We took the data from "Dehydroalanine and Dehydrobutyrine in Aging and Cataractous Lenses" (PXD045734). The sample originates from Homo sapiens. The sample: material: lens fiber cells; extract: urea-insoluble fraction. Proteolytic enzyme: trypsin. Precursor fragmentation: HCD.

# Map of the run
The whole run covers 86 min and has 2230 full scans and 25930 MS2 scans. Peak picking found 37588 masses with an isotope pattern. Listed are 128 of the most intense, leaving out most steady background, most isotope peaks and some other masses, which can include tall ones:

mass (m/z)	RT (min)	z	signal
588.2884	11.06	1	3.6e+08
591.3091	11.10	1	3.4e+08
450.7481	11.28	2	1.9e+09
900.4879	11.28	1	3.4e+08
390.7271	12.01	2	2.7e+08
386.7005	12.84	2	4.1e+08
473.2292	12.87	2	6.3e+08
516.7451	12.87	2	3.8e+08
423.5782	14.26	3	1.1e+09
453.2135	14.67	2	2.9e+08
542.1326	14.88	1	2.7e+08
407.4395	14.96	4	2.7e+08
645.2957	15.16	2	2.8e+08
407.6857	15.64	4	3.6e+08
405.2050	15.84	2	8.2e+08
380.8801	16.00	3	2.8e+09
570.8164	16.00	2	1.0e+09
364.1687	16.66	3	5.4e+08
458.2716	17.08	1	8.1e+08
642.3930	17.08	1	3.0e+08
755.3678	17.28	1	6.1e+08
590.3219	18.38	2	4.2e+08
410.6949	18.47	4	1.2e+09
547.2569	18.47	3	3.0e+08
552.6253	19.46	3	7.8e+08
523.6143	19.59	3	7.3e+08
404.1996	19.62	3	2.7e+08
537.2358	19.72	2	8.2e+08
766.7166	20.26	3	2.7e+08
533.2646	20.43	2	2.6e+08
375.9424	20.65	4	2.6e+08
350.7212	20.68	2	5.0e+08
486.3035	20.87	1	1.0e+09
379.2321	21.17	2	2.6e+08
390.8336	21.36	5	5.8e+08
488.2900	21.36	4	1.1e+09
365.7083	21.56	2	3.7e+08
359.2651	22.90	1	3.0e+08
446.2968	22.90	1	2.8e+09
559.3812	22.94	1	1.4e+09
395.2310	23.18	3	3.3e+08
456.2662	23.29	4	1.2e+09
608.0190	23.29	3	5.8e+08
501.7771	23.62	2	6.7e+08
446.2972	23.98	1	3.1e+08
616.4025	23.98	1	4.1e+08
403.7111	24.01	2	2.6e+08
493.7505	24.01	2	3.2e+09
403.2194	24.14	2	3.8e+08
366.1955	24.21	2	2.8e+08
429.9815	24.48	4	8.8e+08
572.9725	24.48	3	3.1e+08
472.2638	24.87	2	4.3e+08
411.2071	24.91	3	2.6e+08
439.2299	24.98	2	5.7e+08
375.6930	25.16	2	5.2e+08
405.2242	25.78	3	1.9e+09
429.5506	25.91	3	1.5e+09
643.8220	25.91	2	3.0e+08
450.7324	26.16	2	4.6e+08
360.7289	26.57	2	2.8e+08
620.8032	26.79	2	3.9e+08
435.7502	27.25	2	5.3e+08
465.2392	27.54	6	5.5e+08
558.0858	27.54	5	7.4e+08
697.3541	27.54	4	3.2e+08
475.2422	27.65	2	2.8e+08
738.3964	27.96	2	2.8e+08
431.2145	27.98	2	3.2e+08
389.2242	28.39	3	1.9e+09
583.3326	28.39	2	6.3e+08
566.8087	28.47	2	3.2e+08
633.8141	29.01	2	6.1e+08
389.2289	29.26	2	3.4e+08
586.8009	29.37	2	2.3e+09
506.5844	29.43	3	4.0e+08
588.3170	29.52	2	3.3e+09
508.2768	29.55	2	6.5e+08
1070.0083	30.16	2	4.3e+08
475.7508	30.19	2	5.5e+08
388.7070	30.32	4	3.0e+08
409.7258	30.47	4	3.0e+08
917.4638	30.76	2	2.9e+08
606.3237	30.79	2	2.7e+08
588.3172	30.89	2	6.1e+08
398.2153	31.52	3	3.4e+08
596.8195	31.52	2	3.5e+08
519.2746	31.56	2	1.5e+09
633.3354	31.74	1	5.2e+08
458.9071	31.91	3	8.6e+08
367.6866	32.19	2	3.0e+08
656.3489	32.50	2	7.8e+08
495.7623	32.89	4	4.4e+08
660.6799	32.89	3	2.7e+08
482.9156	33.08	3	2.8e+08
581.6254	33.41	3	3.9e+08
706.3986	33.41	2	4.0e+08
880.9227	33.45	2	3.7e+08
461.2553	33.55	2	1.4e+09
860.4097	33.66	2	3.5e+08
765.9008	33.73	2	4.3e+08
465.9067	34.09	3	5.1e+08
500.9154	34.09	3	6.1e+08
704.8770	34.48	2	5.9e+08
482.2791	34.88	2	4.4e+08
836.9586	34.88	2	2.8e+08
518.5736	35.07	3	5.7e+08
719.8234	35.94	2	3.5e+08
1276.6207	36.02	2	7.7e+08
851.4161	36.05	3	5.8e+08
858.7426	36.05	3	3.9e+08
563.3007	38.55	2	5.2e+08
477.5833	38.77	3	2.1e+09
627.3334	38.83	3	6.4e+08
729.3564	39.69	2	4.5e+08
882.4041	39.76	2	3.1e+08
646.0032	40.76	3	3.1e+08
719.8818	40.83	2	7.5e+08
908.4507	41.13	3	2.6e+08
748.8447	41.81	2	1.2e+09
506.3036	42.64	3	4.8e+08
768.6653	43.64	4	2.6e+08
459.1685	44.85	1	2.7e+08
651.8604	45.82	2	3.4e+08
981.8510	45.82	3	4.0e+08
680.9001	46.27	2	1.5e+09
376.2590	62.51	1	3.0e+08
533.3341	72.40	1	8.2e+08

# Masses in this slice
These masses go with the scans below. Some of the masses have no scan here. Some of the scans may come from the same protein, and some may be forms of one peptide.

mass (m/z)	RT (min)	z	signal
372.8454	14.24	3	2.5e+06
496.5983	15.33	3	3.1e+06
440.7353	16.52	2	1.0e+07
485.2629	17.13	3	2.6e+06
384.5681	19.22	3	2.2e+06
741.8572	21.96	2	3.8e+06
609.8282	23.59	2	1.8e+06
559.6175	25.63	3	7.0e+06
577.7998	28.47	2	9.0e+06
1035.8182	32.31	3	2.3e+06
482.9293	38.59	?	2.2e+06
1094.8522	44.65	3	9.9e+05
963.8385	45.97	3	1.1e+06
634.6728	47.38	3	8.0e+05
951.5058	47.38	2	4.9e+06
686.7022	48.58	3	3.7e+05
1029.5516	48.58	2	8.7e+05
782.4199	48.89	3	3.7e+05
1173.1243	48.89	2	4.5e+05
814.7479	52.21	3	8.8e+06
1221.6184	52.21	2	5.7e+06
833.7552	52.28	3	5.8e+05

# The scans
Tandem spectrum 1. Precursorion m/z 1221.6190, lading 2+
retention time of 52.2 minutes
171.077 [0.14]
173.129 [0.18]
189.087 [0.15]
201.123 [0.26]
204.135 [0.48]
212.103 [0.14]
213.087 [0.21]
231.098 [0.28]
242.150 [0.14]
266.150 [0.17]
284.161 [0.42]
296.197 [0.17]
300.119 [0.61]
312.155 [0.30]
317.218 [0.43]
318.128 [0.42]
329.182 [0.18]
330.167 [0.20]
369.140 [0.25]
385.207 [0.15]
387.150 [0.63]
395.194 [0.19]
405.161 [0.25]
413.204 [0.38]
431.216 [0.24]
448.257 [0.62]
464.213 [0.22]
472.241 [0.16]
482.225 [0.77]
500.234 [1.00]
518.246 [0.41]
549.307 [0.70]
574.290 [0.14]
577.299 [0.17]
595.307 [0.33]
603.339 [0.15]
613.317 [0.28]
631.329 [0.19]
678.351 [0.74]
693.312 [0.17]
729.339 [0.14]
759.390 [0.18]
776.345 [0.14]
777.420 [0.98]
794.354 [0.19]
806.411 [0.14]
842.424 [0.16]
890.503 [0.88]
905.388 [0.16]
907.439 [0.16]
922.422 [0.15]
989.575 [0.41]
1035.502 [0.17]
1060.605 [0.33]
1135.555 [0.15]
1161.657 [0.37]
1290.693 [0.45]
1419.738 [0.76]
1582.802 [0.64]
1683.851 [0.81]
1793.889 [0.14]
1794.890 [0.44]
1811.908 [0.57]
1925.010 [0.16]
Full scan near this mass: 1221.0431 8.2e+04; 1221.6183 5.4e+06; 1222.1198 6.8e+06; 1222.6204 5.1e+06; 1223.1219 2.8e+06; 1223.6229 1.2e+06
Peptide call: ISTESIQTYEETAVIVETMIGK (confidence 99%)
Fragment matches: 204.14 y2, 317.22 y3, 448.26 y4, 549.31 y5, 678.35 y6, 777.42 y7, 890.50 y8, 989.58 y9, 1060.61 y10, 1161.66 y11, 1290.69 y12, 1419.74 y13, 1582.80 y14, 1683.85 y15, 842.42 y15++, 1811.91 y16, 1925.01 y17, 201.12 b2, 431.22 b4, 518.25 b5, 631.33 b6, 759.39 b7, 1793.89 y16-H2O, 1794.89 y16-NH3, 284.16 b3-H2O, 413.20 b4-H2O, 500.23 b5-H2O, 613.32 b6-H2O, 173.13 a2, 603.34 a6, 171.08 internal-ST-H2O, 189.09 internal-ST, 213.09 internal-TE-H2O, 231.10 internal-TE, 242.15 internal-IQ, 300.12 internal-STE-H2O, 312.16 internal-ESI-H2O, 318.13 internal-STE, 329.18 internal-SIQ, 330.17 internal-ESI, 405.16 internal-STES

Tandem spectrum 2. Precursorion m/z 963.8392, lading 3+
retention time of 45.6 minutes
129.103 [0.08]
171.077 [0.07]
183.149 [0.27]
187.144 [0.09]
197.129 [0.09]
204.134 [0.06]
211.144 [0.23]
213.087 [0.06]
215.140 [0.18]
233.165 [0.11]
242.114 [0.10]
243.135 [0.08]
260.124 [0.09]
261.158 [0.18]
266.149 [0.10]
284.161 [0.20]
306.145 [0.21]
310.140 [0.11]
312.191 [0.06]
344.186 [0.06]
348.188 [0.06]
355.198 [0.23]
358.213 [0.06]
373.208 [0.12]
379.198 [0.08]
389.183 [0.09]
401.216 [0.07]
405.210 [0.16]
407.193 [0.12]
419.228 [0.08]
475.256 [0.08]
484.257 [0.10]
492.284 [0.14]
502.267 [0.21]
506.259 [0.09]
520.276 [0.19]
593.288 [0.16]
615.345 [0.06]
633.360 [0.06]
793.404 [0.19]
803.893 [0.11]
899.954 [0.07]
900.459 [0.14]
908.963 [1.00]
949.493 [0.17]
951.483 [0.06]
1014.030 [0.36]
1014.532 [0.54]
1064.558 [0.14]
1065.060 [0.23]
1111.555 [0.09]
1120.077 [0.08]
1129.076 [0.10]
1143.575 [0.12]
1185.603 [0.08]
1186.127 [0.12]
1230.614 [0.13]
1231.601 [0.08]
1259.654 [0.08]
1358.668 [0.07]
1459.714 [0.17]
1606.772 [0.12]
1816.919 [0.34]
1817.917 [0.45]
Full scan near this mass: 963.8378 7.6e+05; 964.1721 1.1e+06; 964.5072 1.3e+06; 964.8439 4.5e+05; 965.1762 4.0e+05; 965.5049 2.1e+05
Peptide call: LTSAFIETPIPLFTQSH(+57.02)GVSLSTGSGGK (confidence 75%)
Fragment matches: 204.13 y2, 261.16 y3, 348.19 y4, 405.21 y5, 506.26 y6, 593.29 y7, 793.40 y9, 949.49 y11, 475.26 y11++, 1143.58 y12, 1230.61 y13, 1358.67 y14, 1459.71 y15, 1606.77 y16, 803.89 y16++, 1816.92 y18, 908.96 y18++, 1014.03 y20++, 1064.56 y21++, 1129.08 y22++, 215.14 b2, 373.21 b4, 520.28 b5, 633.36 b6, 129.10 y1-H2O, 899.95 y18-H2O++, 900.46 y18-NH3++, 1120.08 y22-H2O++, 197.13 b2-H2O, 284.16 b3-H2O, 355.20 b4-H2O, 502.27 b5-H2O, 615.35 b6-H2O, 187.14 a2, 492.28 a5, 183.15 internal-PI-CO, 211.14 internal-PI, 242.11 internal-TSA-H2O, 243.14 internal-IE, 260.12 internal-TSA, 306.15 internal-SAF, 312.19 internal-TPI, 358.21 internal-PLF, 407.19 internal-TSAF, 419.23 internal-SAFI, 1014.53 y20++ M+1, 1065.06 y21++ M+1, 1817.92 y18 M+1

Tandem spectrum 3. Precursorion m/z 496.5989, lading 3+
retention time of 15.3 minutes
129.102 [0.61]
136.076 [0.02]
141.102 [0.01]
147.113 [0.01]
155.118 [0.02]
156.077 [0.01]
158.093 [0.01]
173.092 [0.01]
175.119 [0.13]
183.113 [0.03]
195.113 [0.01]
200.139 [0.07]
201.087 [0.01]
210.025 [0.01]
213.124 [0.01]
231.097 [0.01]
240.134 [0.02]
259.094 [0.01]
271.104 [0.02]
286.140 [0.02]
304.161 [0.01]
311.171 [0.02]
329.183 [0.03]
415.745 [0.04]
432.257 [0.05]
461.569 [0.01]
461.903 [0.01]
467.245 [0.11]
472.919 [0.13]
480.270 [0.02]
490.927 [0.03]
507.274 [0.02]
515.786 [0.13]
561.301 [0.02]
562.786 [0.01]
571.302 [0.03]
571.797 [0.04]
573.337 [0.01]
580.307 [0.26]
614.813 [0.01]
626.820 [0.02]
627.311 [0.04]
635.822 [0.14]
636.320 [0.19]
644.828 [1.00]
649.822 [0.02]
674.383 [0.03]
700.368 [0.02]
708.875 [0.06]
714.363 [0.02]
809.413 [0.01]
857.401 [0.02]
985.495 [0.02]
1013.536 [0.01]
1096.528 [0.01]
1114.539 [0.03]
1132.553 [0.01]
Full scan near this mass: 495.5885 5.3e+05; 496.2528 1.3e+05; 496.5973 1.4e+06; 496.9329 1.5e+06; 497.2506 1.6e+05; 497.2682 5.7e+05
Peptide call: KAERELSEQIQ(+0.98)R (confidence 50%)
Fragment matches: 175.12 y1, 304.16 y2, 580.31 y9++, 644.83 y10++, 200.14 b2, 329.18 b3, 158.09 y1-NH3, 985.50 y8-H2O, 571.30 y9-H2O++, 571.80 y9-NH3++, 635.82 y10-H2O++, 636.32 y10-NH3++, 183.11 b2-NH3, 311.17 b3-H2O, 490.93 precursor-NH3+++, 173.09 internal-AE-CO, 201.09 internal-AE

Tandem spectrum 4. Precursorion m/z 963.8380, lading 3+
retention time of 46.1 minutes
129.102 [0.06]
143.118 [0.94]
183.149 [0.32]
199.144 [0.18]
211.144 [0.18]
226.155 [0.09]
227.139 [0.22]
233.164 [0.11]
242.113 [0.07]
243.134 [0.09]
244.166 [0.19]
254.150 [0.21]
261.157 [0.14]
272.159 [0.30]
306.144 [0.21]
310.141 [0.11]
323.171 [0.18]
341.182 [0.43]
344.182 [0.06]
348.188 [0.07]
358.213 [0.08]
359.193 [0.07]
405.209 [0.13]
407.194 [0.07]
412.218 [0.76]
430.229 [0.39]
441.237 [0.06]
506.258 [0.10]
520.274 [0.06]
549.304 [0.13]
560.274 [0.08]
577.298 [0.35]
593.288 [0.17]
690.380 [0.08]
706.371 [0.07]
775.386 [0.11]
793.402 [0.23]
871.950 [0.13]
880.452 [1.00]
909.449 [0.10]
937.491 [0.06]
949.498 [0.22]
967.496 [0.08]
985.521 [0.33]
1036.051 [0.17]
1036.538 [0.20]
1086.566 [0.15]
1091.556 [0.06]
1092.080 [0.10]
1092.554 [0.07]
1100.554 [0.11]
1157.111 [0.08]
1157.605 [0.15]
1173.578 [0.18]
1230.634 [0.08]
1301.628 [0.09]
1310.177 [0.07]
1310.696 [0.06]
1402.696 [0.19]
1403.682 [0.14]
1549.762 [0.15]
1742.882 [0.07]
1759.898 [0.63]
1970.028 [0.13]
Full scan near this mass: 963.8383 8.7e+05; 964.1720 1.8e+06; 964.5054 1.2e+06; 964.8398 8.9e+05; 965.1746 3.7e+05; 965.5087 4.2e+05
Peptide call: (+57.02)-LTSAFIETPIPLFTQSHGVSLSTGSGGK (confidence 75%)
Fragment matches: 261.16 y3, 348.19 y4, 405.21 y5, 506.26 y6, 593.29 y7, 706.37 y8, 793.40 y9, 949.50 y11, 1086.57 y12, 1173.58 y13, 1301.63 y14, 1402.70 y15, 1549.76 y16, 775.39 y16++, 1759.90 y18, 880.45 y18++, 1970.03 y20, 985.52 y20++, 1036.05 y21++, 1100.55 y22++, 1157.11 y23++, 1230.63 y24++, 272.16 b2, 359.19 b3, 430.23 b4, 577.30 b5, 690.38 b6, 1092.55 b20++, 129.10 y1-H2O, 1742.88 y18-NH3, 871.95 y18-NH3++, 1091.56 y22-H2O++, 254.15 b2-H2O, 341.18 b3-H2O, 412.22 b4-H2O, 143.12 a1, 244.17 a2, 549.30 a5, 183.15 internal-PI-CO, 211.14 internal-PI, 243.13 internal-IE, 306.14 internal-SAF, 344.18 internal-IET, 358.21 internal-PLF, 407.19 internal-TSAF, 441.24 internal-IETP, 1157.61 y23++ M+1

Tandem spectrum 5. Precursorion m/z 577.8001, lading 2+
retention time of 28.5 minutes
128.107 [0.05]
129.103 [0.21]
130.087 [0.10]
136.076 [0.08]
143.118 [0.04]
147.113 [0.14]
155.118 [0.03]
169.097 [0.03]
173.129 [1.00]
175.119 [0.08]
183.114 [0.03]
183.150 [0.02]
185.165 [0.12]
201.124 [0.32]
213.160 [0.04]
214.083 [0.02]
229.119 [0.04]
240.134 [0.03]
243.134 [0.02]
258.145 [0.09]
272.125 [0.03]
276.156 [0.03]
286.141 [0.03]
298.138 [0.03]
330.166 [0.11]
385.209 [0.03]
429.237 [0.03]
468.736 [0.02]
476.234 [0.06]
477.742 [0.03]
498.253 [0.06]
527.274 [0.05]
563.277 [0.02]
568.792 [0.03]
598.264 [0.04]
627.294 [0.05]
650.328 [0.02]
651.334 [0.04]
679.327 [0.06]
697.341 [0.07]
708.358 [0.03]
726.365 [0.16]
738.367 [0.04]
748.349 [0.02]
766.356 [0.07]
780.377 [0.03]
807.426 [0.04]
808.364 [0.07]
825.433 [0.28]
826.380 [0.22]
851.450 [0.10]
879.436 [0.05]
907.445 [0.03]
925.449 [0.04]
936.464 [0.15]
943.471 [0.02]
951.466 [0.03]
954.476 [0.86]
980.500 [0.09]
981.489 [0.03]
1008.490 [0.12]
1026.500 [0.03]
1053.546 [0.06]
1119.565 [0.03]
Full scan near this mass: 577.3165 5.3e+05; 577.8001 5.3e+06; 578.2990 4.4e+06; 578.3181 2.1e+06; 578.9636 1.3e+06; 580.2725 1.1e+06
Peptide call: TVEVVESIEK and a sodium ion in place of a proton (+21.982 Da), position not fixed by the fragments (confidence 90%)
Fragment matches: 147.11 y1, 276.16 y2, 627.29 y5, 726.37 y6, 825.43 y7, 954.48 y8, 477.74 y8++, 1053.55 y9, 527.27 y9++, 201.12 b2, 330.17 b3, 429.24 b4, 679.33 b6, 766.36 b7, 879.44 b8, 1008.49 b9, 129.10 y1-H2O, 130.09 y1-NH3, 258.15 y2-H2O, 708.36 y6-H2O, 807.43 y7-H2O, 936.46 y8-H2O, 468.74 y8-H2O++, 183.11 b2-H2O, 748.35 b7-H2O, 173.13 a2, 651.33 a6, 738.37 a7, 851.45 a8, 568.79 precursor-H2O++, 229.12 internal-VE, 243.13 internal-IE

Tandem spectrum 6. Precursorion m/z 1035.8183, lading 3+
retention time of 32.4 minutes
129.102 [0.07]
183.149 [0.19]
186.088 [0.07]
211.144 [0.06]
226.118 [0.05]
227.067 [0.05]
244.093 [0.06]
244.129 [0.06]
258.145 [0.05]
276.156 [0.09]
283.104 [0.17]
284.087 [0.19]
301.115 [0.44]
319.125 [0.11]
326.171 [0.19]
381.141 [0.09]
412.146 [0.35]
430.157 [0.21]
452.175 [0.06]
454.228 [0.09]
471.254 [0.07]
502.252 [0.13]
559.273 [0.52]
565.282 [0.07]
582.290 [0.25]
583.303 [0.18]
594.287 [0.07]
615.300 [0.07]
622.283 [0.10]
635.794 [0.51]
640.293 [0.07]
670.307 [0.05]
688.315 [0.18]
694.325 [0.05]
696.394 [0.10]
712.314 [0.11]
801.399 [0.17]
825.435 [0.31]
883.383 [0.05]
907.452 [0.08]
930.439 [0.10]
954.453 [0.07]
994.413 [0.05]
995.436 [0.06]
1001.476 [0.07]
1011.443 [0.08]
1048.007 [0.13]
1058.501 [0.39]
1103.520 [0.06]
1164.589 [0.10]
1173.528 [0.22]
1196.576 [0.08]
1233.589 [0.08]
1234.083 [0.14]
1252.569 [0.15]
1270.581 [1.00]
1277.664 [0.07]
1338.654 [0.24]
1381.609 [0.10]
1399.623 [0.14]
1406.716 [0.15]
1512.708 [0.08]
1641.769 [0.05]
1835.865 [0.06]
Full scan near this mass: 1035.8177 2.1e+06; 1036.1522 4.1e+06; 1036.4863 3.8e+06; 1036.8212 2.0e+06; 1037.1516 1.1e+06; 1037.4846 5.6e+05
Peptide call: EDGQPIDQQPIDKEIEPDGAELEGPEEK (confidence 99%)
Fragment matches: 276.16 y2, 502.25 y4, 559.27 y5, 688.32 y6, 801.40 y7, 930.44 y8, 1001.48 y9, 1058.50 y10, 1173.53 y11, 1270.58 y12, 635.79 y12++, 1399.62 y13, 1512.71 y14, 1048.01 y19++, 1233.59 y22++, 1338.65 y24++, 430.16 b4, 640.29 b6, 883.38 b8, 1011.44 b9, 1835.87 b16, 129.10 y1-H2O, 258.15 y2-H2O, 670.31 y6-H2O, 1252.57 y12-H2O, 1381.61 y13-H2O, 1103.52 y20-NH3++, 227.07 b2-H2O, 284.09 b3-H2O, 412.15 b4-H2O, 622.28 b6-H2O, 994.41 b9-NH3, 183.15 internal-PI-CO, 186.09 internal-GQ, 211.14 internal-PI, 226.12 internal-QP, 244.09 internal-DQ, 244.13 internal-DK, 301.12 internal-DGQ, 326.17 internal-PID, 454.23 internal-QPID, 582.29 internal-PIDQQ, 696.39 internal-PIDKEI, 1234.08 y22++ M+1

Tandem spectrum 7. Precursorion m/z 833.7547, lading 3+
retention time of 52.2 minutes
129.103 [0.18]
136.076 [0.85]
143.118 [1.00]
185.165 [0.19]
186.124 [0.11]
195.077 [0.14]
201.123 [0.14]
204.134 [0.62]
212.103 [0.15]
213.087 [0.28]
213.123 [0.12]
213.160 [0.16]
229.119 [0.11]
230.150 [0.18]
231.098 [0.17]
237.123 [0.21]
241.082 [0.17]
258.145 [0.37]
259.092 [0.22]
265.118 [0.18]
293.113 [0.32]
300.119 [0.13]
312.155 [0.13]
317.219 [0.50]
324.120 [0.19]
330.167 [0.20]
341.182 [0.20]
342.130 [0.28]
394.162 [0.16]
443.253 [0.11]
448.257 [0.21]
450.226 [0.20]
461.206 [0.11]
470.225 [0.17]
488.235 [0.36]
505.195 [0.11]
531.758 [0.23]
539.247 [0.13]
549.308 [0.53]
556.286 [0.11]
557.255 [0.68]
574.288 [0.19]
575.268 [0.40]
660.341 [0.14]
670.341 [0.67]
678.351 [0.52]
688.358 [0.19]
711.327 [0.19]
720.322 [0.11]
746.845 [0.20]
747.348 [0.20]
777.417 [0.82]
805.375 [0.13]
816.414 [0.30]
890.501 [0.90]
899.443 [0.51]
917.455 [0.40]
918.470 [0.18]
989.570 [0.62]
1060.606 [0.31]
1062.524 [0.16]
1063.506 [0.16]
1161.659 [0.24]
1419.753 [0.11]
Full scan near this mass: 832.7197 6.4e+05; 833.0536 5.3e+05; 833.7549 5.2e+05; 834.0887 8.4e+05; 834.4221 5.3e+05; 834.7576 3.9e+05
Compared with scan 1, this peptide measures about 57.02 Da heavier. Recurring here: that scan's y5, y6, y7, y8, y9, y10, y11 and y13. Shifted by that mass: scan 1's b2 to 258.15, b4 to 488.24, b5 to 575.27, b6 to 688.36, b7 to 816.41.
Peptide call: (+57.02)-ISTESIQTYEETAVIVETMIGK (confidence 70%)
Fragment matches: 204.13 y2, 317.22 y3, 448.26 y4, 549.31 y5, 678.35 y6, 777.42 y7, 890.50 y8, 989.57 y9, 1060.61 y10, 1161.66 y11, 1419.75 y13, 258.15 b2, 488.24 b4, 575.27 b5, 688.36 b6, 816.41 b7, 917.46 b8, 129.10 y1-H2O, 186.12 y2-H2O, 660.34 y6-H2O, 341.18 b3-H2O, 470.23 b4-H2O, 557.26 b5-H2O, 670.34 b6-H2O, 899.44 b8-H2O, 143.12 a1, 230.15 a2, 185.17 internal-VI-CO, 201.12 internal-SI, 213.09 internal-TE-H2O, 213.16 internal-VI, 229.12 internal-VE, 231.10 internal-TE, 237.12 internal-TY-CO, 241.08 internal-EE-H2O, 259.09 internal-EE, 265.12 internal-TY, 293.11 internal-YE, 312.16 internal-ESI-H2O, 330.17 internal-ESI, 394.16 internal-TYE, 443.25 internal-IVET, 461.21 internal-VETM, 136.08 immonium Y

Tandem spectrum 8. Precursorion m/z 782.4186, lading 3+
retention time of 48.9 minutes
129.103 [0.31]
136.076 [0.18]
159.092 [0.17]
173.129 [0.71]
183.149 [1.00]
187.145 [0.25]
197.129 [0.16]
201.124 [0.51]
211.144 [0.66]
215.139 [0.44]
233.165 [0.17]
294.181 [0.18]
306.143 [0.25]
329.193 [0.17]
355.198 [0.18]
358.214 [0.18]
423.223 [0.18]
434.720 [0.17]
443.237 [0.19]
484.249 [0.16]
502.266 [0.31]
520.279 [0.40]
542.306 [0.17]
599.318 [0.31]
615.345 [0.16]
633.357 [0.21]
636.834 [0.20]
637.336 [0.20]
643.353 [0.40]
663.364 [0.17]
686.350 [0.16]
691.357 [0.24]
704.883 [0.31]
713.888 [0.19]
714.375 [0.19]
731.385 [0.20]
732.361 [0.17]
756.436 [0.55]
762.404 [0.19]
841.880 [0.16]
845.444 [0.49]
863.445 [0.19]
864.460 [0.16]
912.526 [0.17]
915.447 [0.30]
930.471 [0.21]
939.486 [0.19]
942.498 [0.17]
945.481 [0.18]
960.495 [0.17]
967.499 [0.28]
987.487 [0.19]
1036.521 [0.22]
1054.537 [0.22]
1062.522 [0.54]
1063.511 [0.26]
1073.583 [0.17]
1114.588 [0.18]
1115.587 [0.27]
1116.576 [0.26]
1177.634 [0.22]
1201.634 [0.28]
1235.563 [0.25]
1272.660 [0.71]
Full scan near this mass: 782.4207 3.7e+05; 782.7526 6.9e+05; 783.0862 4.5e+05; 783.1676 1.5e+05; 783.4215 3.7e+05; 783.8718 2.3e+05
Peptide call: LTSAFIETPIPLFTQSHGVSLS (confidence 99%)
Fragment matches: 599.32 y6, 686.35 y7, 915.45 y9, 1062.52 y10, 1272.66 y12, 636.83 y12++, 1116.58 y21++, 215.14 b2, 520.28 b5, 633.36 b6, 762.40 b7, 863.45 b8, 960.50 b9, 1073.58 b10, 942.50 b17++, 201.12 y2-H2O, 197.13 b2-H2O, 355.20 b4-H2O, 502.27 b5-H2O, 615.35 b6-H2O, 845.44 b8-H2O, 187.15 a2, 306.14 internal-SAF, 358.21 internal-PLF, 637.34 y12++ M+1

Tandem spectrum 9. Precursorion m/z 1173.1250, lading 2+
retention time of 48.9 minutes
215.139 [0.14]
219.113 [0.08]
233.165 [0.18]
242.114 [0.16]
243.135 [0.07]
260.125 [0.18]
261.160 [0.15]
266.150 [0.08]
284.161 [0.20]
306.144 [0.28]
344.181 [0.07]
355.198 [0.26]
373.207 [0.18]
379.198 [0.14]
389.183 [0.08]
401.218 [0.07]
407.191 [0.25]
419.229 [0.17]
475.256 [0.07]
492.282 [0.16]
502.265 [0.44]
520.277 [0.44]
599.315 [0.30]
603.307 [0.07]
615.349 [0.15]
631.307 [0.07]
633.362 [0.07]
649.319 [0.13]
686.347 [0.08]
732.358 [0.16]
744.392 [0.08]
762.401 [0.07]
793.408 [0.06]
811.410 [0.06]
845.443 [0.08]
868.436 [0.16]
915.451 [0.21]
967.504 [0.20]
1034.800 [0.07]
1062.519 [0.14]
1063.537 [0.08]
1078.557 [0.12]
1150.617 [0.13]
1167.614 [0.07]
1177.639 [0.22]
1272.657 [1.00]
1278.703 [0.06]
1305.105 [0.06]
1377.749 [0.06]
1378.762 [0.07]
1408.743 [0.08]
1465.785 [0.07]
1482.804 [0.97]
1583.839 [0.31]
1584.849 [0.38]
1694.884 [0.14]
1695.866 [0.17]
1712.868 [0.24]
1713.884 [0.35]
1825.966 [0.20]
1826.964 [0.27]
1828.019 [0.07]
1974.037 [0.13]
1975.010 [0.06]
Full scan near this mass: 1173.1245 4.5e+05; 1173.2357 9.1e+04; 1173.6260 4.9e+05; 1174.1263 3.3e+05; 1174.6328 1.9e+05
The same neutral mass as scan 8, at another charge and at about the same time. The peaks in common include that scan's b5, b6, b7, y6, y7, y9, y10 and y12.
Peptide call: LTSAFIETPIPLFTQSHGVSLS (confidence 99%)
Fragment matches: 599.32 y6, 686.35 y7, 915.45 y9, 1062.52 y10, 1272.66 y12, 1482.80 y14, 1583.84 y15, 1712.87 y16, 1825.97 y17, 215.14 b2, 373.21 b4, 520.28 b5, 633.36 b6, 762.40 b7, 1694.88 y16-H2O, 1695.87 y16-NH3, 284.16 b3-H2O, 355.20 b4-H2O, 502.27 b5-H2O, 615.35 b6-H2O, 744.39 b7-H2O, 845.44 b8-H2O, 492.28 a5, 219.11 internal-AF, 233.17 internal-FI-CO, 242.11 internal-TSA-H2O, 243.14 internal-IE, 260.13 internal-TSA, 261.16 internal-FI, 306.14 internal-SAF, 344.18 internal-IET, 407.19 internal-TSAF, 419.23 internal-SAFI, 1584.85 y15 M+1, 1713.88 y16 M+1, 1826.96 y17 M+1

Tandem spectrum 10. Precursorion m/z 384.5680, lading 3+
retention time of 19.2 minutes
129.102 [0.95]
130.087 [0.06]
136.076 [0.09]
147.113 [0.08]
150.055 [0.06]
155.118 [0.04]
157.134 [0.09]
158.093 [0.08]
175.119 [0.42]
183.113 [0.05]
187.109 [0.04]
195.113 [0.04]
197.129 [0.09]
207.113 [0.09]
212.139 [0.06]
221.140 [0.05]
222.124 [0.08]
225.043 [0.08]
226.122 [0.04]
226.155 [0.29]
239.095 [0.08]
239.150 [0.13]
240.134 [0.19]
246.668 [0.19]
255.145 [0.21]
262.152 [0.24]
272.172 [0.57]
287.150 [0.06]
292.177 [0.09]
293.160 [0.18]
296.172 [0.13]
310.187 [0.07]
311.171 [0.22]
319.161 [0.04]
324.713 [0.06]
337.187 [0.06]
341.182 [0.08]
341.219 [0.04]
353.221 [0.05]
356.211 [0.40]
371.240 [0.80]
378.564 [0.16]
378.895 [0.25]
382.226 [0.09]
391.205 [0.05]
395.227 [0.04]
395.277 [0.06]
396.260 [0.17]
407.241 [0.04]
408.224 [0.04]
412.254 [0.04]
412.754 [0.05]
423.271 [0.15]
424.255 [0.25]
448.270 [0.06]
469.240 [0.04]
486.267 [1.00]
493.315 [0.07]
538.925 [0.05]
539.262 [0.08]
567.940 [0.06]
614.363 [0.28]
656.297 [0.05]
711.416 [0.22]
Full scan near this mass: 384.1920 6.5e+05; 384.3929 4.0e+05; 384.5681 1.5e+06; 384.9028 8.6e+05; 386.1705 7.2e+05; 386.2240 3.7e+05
Peptide call: QKALPKN(+0.98)VPR (confidence 99%)
Fragment matches: 175.12 y1, 272.17 y2, 371.24 y3, 486.27 y4, 614.36 y5, 711.42 y6, 356.21 y6++, 412.75 y7++, 448.27 y8++, 158.09 y1-NH3, 255.15 y2-NH3, 469.24 y4-NH3, 239.15 b2-H2O, 240.13 b2-NH3, 310.19 b3-H2O, 311.17 b3-NH3, 423.27 b4-H2O, 424.26 b4-NH3, 212.14 b4-H2O++, 324.71 b6-H2O++, 382.23 b7-H2O++, 378.56 precursor-H2O+++, 378.90 precursor-NH3+++, 197.13 internal-VP, 226.16 internal-PK, 341.18 internal-PKN(+0.98)

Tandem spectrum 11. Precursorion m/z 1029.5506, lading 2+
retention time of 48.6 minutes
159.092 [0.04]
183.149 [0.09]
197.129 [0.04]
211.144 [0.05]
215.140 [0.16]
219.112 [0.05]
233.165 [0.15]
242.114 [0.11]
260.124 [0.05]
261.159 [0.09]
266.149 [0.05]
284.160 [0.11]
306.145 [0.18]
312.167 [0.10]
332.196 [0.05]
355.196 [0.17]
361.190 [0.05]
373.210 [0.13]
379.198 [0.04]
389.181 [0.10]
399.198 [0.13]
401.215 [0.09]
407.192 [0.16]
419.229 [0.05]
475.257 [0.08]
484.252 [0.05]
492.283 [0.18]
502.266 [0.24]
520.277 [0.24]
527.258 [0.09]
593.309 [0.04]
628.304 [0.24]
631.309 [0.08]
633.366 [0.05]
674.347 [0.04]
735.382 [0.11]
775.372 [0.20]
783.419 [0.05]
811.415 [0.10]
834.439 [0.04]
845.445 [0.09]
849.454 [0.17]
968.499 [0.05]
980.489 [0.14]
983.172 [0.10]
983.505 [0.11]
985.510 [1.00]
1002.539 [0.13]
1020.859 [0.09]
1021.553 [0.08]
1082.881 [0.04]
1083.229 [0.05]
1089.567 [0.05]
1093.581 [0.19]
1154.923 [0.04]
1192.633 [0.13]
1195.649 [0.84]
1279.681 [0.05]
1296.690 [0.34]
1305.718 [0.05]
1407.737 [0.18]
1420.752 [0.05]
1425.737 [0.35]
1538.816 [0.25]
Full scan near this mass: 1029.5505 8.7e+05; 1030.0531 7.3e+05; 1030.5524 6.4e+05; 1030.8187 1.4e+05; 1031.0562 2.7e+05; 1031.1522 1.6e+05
Relative to scan 8, the neutral mass is about 287.15 Da lighter. Shared peaks include scan 8's b2, b5 and b6. Moved by the same mass: scan 8's y6 to 312.17 (y3 here), y7 to 399.20 (y4 here), y9 to 628.30 (y6 here), y10 to 775.37 (y7 here), y12 to 985.51 (y9 here).
Peptide call: LTSAFIETPIPLFTQSHGV (confidence 99%)
Fragment matches: 312.17 y3, 399.20 y4, 527.26 y5, 628.30 y6, 775.37 y7, 985.51 y9, 1195.65 y11, 1296.69 y12, 1425.74 y13, 1538.82 y14, 215.14 b2, 373.21 b4, 520.28 b5, 633.37 b6, 484.25 y9-H2O++, 1279.68 y12-NH3, 1407.74 y13-H2O, 834.44 y15-H2O++, 197.13 b2-H2O, 284.16 b3-H2O, 355.20 b4-H2O, 502.27 b5-H2O, 845.45 b8-H2O, 492.28 a5, 183.15 internal-PI-CO, 211.14 internal-PI, 219.11 internal-AF, 233.17 internal-FI-CO, 242.11 internal-TSA-H2O, 260.12 internal-TSA, 261.16 internal-FI, 306.15 internal-SAF, 332.20 internal-AFI, 407.19 internal-TSAF, 419.23 internal-SAFI, 674.35 internal-PLFTQS

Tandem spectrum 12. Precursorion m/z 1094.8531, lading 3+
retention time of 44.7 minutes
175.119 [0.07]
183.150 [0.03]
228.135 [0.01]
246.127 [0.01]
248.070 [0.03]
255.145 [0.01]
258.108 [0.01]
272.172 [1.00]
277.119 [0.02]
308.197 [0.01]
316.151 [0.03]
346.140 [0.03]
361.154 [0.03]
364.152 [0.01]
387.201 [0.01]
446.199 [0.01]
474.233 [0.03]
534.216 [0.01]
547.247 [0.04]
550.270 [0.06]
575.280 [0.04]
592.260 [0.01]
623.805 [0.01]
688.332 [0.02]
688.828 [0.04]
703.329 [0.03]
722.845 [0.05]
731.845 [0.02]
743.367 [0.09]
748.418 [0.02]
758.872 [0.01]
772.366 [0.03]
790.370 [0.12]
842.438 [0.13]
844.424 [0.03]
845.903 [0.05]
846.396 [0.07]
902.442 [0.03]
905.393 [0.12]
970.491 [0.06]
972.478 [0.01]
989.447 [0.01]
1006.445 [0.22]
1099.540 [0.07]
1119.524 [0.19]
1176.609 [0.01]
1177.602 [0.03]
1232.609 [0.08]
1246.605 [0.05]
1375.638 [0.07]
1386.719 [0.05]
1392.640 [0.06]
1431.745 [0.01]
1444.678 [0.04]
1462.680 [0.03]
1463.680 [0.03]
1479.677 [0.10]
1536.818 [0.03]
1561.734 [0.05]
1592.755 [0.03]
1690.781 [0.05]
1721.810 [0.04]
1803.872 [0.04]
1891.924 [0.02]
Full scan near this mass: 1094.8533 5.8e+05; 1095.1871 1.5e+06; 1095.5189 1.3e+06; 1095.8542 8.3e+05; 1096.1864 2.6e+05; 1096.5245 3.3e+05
Peptide call: SSN(+0.98)RTPVVQEFESVELSC(+57.02)IITDSQTSDPR (confidence 95%)
Fragment matches: 175.12 y1, 272.17 y2, 387.20 y3, 474.23 y4, 575.28 y5, 703.33 y6, 790.37 y7, 905.39 y8, 1006.45 y9, 1119.52 y10, 1232.61 y11, 1392.64 y12, 1479.68 y13, 1592.76 y14, 1721.81 y15, 446.20 b4, 547.25 b5, 743.37 b7, 842.44 b8, 970.49 b9, 1099.54 b10, 550.27 b10++, 1246.61 b11, 623.81 b11++, 1375.64 b12, 688.33 b12++, 1462.68 b13, 731.85 b13++, 1561.73 b14, 1690.78 b15, 845.90 b15++, 1803.87 b16, 902.44 b16++, 255.15 y2-NH3, 772.37 y7-H2O, 1444.68 b13-H2O, 722.85 b13-H2O++, 228.14 internal-VQ, 248.07 internal-SC(+57.02), 258.11 internal-QE, 277.12 internal-EF, 316.15 internal-ESV, 346.14 internal-FES-H2O, 361.15 internal-LSC(+57.02), 364.15 internal-FES, 534.22 internal-QEFE, 688.83 b12++ M+1, 1463.68 b13 M+1

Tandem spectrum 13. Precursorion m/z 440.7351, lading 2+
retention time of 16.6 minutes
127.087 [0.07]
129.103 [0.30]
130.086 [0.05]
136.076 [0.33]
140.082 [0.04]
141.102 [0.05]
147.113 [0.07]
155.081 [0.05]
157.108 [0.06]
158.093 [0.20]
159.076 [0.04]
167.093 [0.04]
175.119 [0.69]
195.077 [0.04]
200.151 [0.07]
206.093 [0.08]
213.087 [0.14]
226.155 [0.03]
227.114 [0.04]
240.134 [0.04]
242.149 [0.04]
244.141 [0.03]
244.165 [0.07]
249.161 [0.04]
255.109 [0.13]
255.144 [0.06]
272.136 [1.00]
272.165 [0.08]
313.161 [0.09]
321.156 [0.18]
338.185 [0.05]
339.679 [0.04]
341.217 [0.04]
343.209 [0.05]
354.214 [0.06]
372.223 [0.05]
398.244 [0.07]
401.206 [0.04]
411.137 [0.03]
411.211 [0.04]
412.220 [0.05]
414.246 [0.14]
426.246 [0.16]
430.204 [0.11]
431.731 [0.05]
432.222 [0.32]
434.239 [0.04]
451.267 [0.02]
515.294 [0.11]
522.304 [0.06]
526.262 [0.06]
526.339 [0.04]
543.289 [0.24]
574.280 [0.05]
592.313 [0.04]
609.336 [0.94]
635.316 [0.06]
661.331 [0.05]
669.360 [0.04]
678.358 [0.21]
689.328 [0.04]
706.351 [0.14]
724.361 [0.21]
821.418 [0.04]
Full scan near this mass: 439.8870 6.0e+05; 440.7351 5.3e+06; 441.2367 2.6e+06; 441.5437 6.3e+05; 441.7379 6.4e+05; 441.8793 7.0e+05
Peptide call: RDSALYR (confidence 99%)
Fragment matches: 175.12 y1, 338.19 y2, 451.27 y3, 522.30 y4, 609.34 y5, 724.36 y6, 272.14 b2, 430.20 b4, 543.29 b5, 706.35 b6, 157.11 y1-H2O, 158.09 y1-NH3, 321.16 y2-NH3, 434.24 y3-NH3, 592.31 y5-NH3, 255.11 b2-NH3, 526.26 b5-NH3, 689.33 b6-NH3, 244.14 a2, 515.29 a5, 678.36 a6, 431.73 precursor-H2O++, 432.22 precursor-NH3++, 159.08 internal-SA, 136.08 immonium Y

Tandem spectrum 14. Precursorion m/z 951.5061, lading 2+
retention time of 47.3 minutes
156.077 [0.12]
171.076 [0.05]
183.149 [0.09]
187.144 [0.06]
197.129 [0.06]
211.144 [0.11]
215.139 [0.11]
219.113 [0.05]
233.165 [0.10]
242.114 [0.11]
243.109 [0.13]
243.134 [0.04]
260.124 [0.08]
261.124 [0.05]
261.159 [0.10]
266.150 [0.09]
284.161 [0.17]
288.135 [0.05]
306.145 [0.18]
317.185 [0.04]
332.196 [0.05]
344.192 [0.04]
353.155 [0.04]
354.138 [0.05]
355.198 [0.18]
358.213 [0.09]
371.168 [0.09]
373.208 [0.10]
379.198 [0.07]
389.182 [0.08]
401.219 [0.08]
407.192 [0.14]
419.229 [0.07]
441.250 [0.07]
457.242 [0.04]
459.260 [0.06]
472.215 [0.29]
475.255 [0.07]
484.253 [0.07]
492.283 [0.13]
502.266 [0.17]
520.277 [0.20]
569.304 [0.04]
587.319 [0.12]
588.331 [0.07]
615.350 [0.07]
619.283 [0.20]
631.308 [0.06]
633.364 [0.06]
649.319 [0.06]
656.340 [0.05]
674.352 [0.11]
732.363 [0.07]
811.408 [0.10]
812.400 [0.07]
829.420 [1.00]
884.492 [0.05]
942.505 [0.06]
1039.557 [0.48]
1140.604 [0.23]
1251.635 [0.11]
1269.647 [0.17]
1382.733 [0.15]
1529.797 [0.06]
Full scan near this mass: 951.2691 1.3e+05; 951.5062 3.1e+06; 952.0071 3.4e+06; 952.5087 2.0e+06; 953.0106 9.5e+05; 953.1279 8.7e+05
Relative to scan 11, the neutral mass is about 156.09 Da lighter. Shared peaks include that scan's b2, b4, b5 and b6. Moved by the same mass: that scan's y3 to 156.08 (y1 here), y4 to 243.11 (y2 here), y5 to 371.17 (y3 here), y6 to 472.22 (y4 here), y7 to 619.28 (y5 here).
Peptide call: LTSAFIETPIPLFTQSH (confidence 99%)
Fragment matches: 156.08 y1, 243.11 y2, 371.17 y3, 472.22 y4, 619.28 y5, 732.36 y6, 829.42 y7, 942.51 y8, 1039.56 y9, 1140.60 y10, 1269.65 y11, 1382.73 y12, 1529.80 y13, 215.14 b2, 373.21 b4, 520.28 b5, 633.36 b6, 353.16 y3-H2O, 354.14 y3-NH3, 811.41 y7-H2O, 812.40 y7-NH3, 1251.64 y11-H2O, 197.13 b2-H2O, 284.16 b3-H2O, 355.20 b4-H2O, 502.27 b5-H2O, 615.35 b6-H2O, 187.14 a2, 492.28 a5, 183.15 internal-PI-CO, 211.14 internal-PI, 219.11 internal-AF, 233.17 internal-FI-CO, 242.11 internal-TSA-H2O, 243.13 internal-IE, 260.12 internal-TSA, 261.16 internal-FI, 288.14 internal-SAF-H2O, 306.15 internal-SAF, 332.20 internal-AFI, 358.21 internal-PLF, 407.19 internal-TSAF, 419.23 internal-SAFI, 459.26 internal-PLFT, 587.32 internal-PLFTQ, 674.35 internal-PLFTQS

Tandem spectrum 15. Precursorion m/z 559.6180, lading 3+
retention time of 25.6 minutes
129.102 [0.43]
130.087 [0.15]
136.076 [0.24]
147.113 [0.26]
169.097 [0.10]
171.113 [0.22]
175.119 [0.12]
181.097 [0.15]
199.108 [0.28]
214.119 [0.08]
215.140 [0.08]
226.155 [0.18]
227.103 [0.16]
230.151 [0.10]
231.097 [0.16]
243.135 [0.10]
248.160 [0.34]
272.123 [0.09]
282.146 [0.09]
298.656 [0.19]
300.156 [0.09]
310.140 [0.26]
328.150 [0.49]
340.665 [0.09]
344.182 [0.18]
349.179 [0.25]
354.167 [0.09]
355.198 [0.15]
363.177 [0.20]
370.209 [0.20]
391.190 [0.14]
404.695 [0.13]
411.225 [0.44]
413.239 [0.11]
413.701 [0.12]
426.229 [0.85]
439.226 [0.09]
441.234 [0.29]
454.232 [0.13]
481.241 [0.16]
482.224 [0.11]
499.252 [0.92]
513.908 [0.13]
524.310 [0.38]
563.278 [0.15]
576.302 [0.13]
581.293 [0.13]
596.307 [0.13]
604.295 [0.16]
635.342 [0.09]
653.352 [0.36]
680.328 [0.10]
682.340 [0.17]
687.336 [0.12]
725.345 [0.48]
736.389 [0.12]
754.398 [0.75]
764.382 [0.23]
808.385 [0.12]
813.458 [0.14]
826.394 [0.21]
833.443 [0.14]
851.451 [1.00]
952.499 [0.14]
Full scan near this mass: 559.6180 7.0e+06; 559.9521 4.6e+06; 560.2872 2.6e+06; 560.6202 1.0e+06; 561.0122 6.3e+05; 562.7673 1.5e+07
Peptide call: (+57.02)-SPKEPETPTELYTK (confidence 70%)
Fragment matches: 147.11 y1, 248.16 y2, 411.23 y3, 524.31 y4, 653.35 y5, 754.40 y6, 851.45 y7, 426.23 y7++, 952.50 y8, 370.21 b3, 499.25 b4, 596.31 b5, 298.66 b5++, 725.35 b6, 363.18 b6++, 826.39 b7, 413.70 b7++, 129.10 y1-H2O, 130.09 y1-NH3, 230.15 y2-H2O, 635.34 y5-H2O, 736.39 y6-H2O, 833.44 y7-H2O, 581.29 y10-NH3++, 481.24 b4-H2O, 482.22 b4-NH3, 808.39 b7-H2O, 404.70 b7-H2O++, 214.12 a2, 171.11 internal-TP-CO, 181.10 internal-TP-H2O, 199.11 internal-TP, 215.14 internal-EL-CO, 226.16 internal-PK, 227.10 internal-EP, 231.10 internal-ET, 243.14 internal-EL, 282.15 internal-TPT-H2O, 300.16 internal-TPT, 310.14 internal-PET-H2O, 328.15 internal-PET, 344.18 internal-TEL, 355.20 internal-PKE, 441.23 internal-PTEL, 604.30 internal-PTELY, 682.34 internal-PKEPET, 136.08 immonium Y

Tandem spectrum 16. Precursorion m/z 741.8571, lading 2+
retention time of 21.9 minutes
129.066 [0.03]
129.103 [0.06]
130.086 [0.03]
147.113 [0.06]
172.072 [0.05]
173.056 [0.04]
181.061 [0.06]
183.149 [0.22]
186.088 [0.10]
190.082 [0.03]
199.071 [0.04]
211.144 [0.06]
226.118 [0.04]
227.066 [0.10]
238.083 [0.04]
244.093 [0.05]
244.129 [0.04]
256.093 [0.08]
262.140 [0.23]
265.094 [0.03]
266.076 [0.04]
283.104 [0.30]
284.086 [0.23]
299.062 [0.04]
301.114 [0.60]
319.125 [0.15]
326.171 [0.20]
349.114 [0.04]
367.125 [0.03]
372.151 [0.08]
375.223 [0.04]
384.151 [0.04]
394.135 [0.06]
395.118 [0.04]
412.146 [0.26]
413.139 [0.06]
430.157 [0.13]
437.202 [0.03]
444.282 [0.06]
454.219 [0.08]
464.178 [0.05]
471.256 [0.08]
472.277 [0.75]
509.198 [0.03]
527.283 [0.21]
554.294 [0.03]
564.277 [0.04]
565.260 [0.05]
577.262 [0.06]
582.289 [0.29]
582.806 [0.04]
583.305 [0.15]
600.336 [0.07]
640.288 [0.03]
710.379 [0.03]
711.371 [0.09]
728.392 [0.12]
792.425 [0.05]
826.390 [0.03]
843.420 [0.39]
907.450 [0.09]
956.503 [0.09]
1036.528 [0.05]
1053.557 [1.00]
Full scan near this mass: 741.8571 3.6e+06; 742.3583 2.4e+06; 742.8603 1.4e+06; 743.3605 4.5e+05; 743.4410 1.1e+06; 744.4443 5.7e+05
Relative to scan 6, this peptide measures about 1622.73 Da lighter. Shared peaks include scan 6's b4 and b6. Shifted by that mass, divided by the ion's charge: scan 6's y24++ to 527.28 (y9++ here).
Peptide call: EDGQPIDQQPIDK (confidence 99%)
Fragment matches: 147.11 y1, 262.14 y2, 375.22 y3, 472.28 y4, 600.34 y5, 728.39 y6, 843.42 y7, 956.50 y8, 1053.56 y9, 527.28 y9++, 430.16 b4, 640.29 b6, 129.10 y1-H2O, 130.09 y1-NH3, 244.13 y2-H2O, 583.31 y5-NH3, 710.38 y6-H2O, 711.37 y6-NH3, 826.39 y7-NH3, 1036.53 y9-NH3, 227.07 b2-H2O, 284.09 b3-H2O, 412.15 b4-H2O, 509.20 b5-H2O, 173.06 internal-DG, 183.15 internal-PI-CO, 186.09 internal-GQ, 211.14 internal-PI, 226.12 internal-QP, 244.09 internal-DQ, 301.11 internal-DGQ, 326.17 internal-PID, 372.15 internal-DQQ, 582.29 internal-PIDQQ

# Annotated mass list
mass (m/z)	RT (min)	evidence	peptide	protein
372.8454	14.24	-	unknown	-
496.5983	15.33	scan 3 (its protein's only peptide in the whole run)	KAERELSEQIQ(+0.98)R (uncertain)	EZR, if the peptide is right (rests on one peptide)
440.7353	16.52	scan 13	RDSALYR	JAM3
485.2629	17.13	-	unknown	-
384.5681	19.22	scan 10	QKALPKN(+0.98)VPR	BFSP1
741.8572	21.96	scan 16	EDGQPIDQQPIDK	BFSP1
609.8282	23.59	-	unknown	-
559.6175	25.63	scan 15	(+57.02)-SPKEPETPTELYTK (uncertain)	BFSP1, if the peptide is right
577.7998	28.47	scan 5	TVEVVESIEK with a sodium ion in place of a proton (+21.982 Da) (unlocalised)	BFSP1
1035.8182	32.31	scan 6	EDGQPIDQQPIDKEIEPDGAELEGPEEK	BFSP1
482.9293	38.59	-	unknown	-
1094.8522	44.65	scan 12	SSN(+0.98)RTPVVQEFESVELSC(+57.02)IITDSQTSDPR	JAM3
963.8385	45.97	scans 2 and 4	LTSAFIETPIPLFTQSH(+57.02)GVSLSTGSGGK (uncertain)	BFSP1, if the peptide is right
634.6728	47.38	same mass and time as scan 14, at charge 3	LTSAFIETPIPLFTQSH	BFSP1
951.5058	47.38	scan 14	LTSAFIETPIPLFTQSH	BFSP1
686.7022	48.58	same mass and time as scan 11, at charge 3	LTSAFIETPIPLFTQSHGV	BFSP1
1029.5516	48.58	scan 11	LTSAFIETPIPLFTQSHGV	BFSP1
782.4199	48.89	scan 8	LTSAFIETPIPLFTQSHGVSLS	BFSP1
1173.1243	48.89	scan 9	LTSAFIETPIPLFTQSHGVSLS	BFSP1
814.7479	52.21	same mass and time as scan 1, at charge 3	ISTESIQTYEETAVIVETMIGK	BFSP1
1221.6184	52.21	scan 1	ISTESIQTYEETAVIVETMIGK	BFSP1
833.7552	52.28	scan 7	(+57.02)-ISTESIQTYEETAVIVETMIGK (uncertain)	BFSP1, if the peptide is right

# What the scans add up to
- Scans 1, 5, 6, 8, 9, 10, 11, 14 and 16: 8 peptides of Filensin (BFSP1, Q12934). These scans cover residues 320-341, 363-372, 532-559 and 621-652 of its 665 residues. Scans 2, 4, 7 and 15 may belong here too.
- Scans 12 and 13: 2 peptides of Junctional adhesion molecule C (JAM3, Q9BX67). These scans cover residues 36-64 and 108-114 of its 310 residues.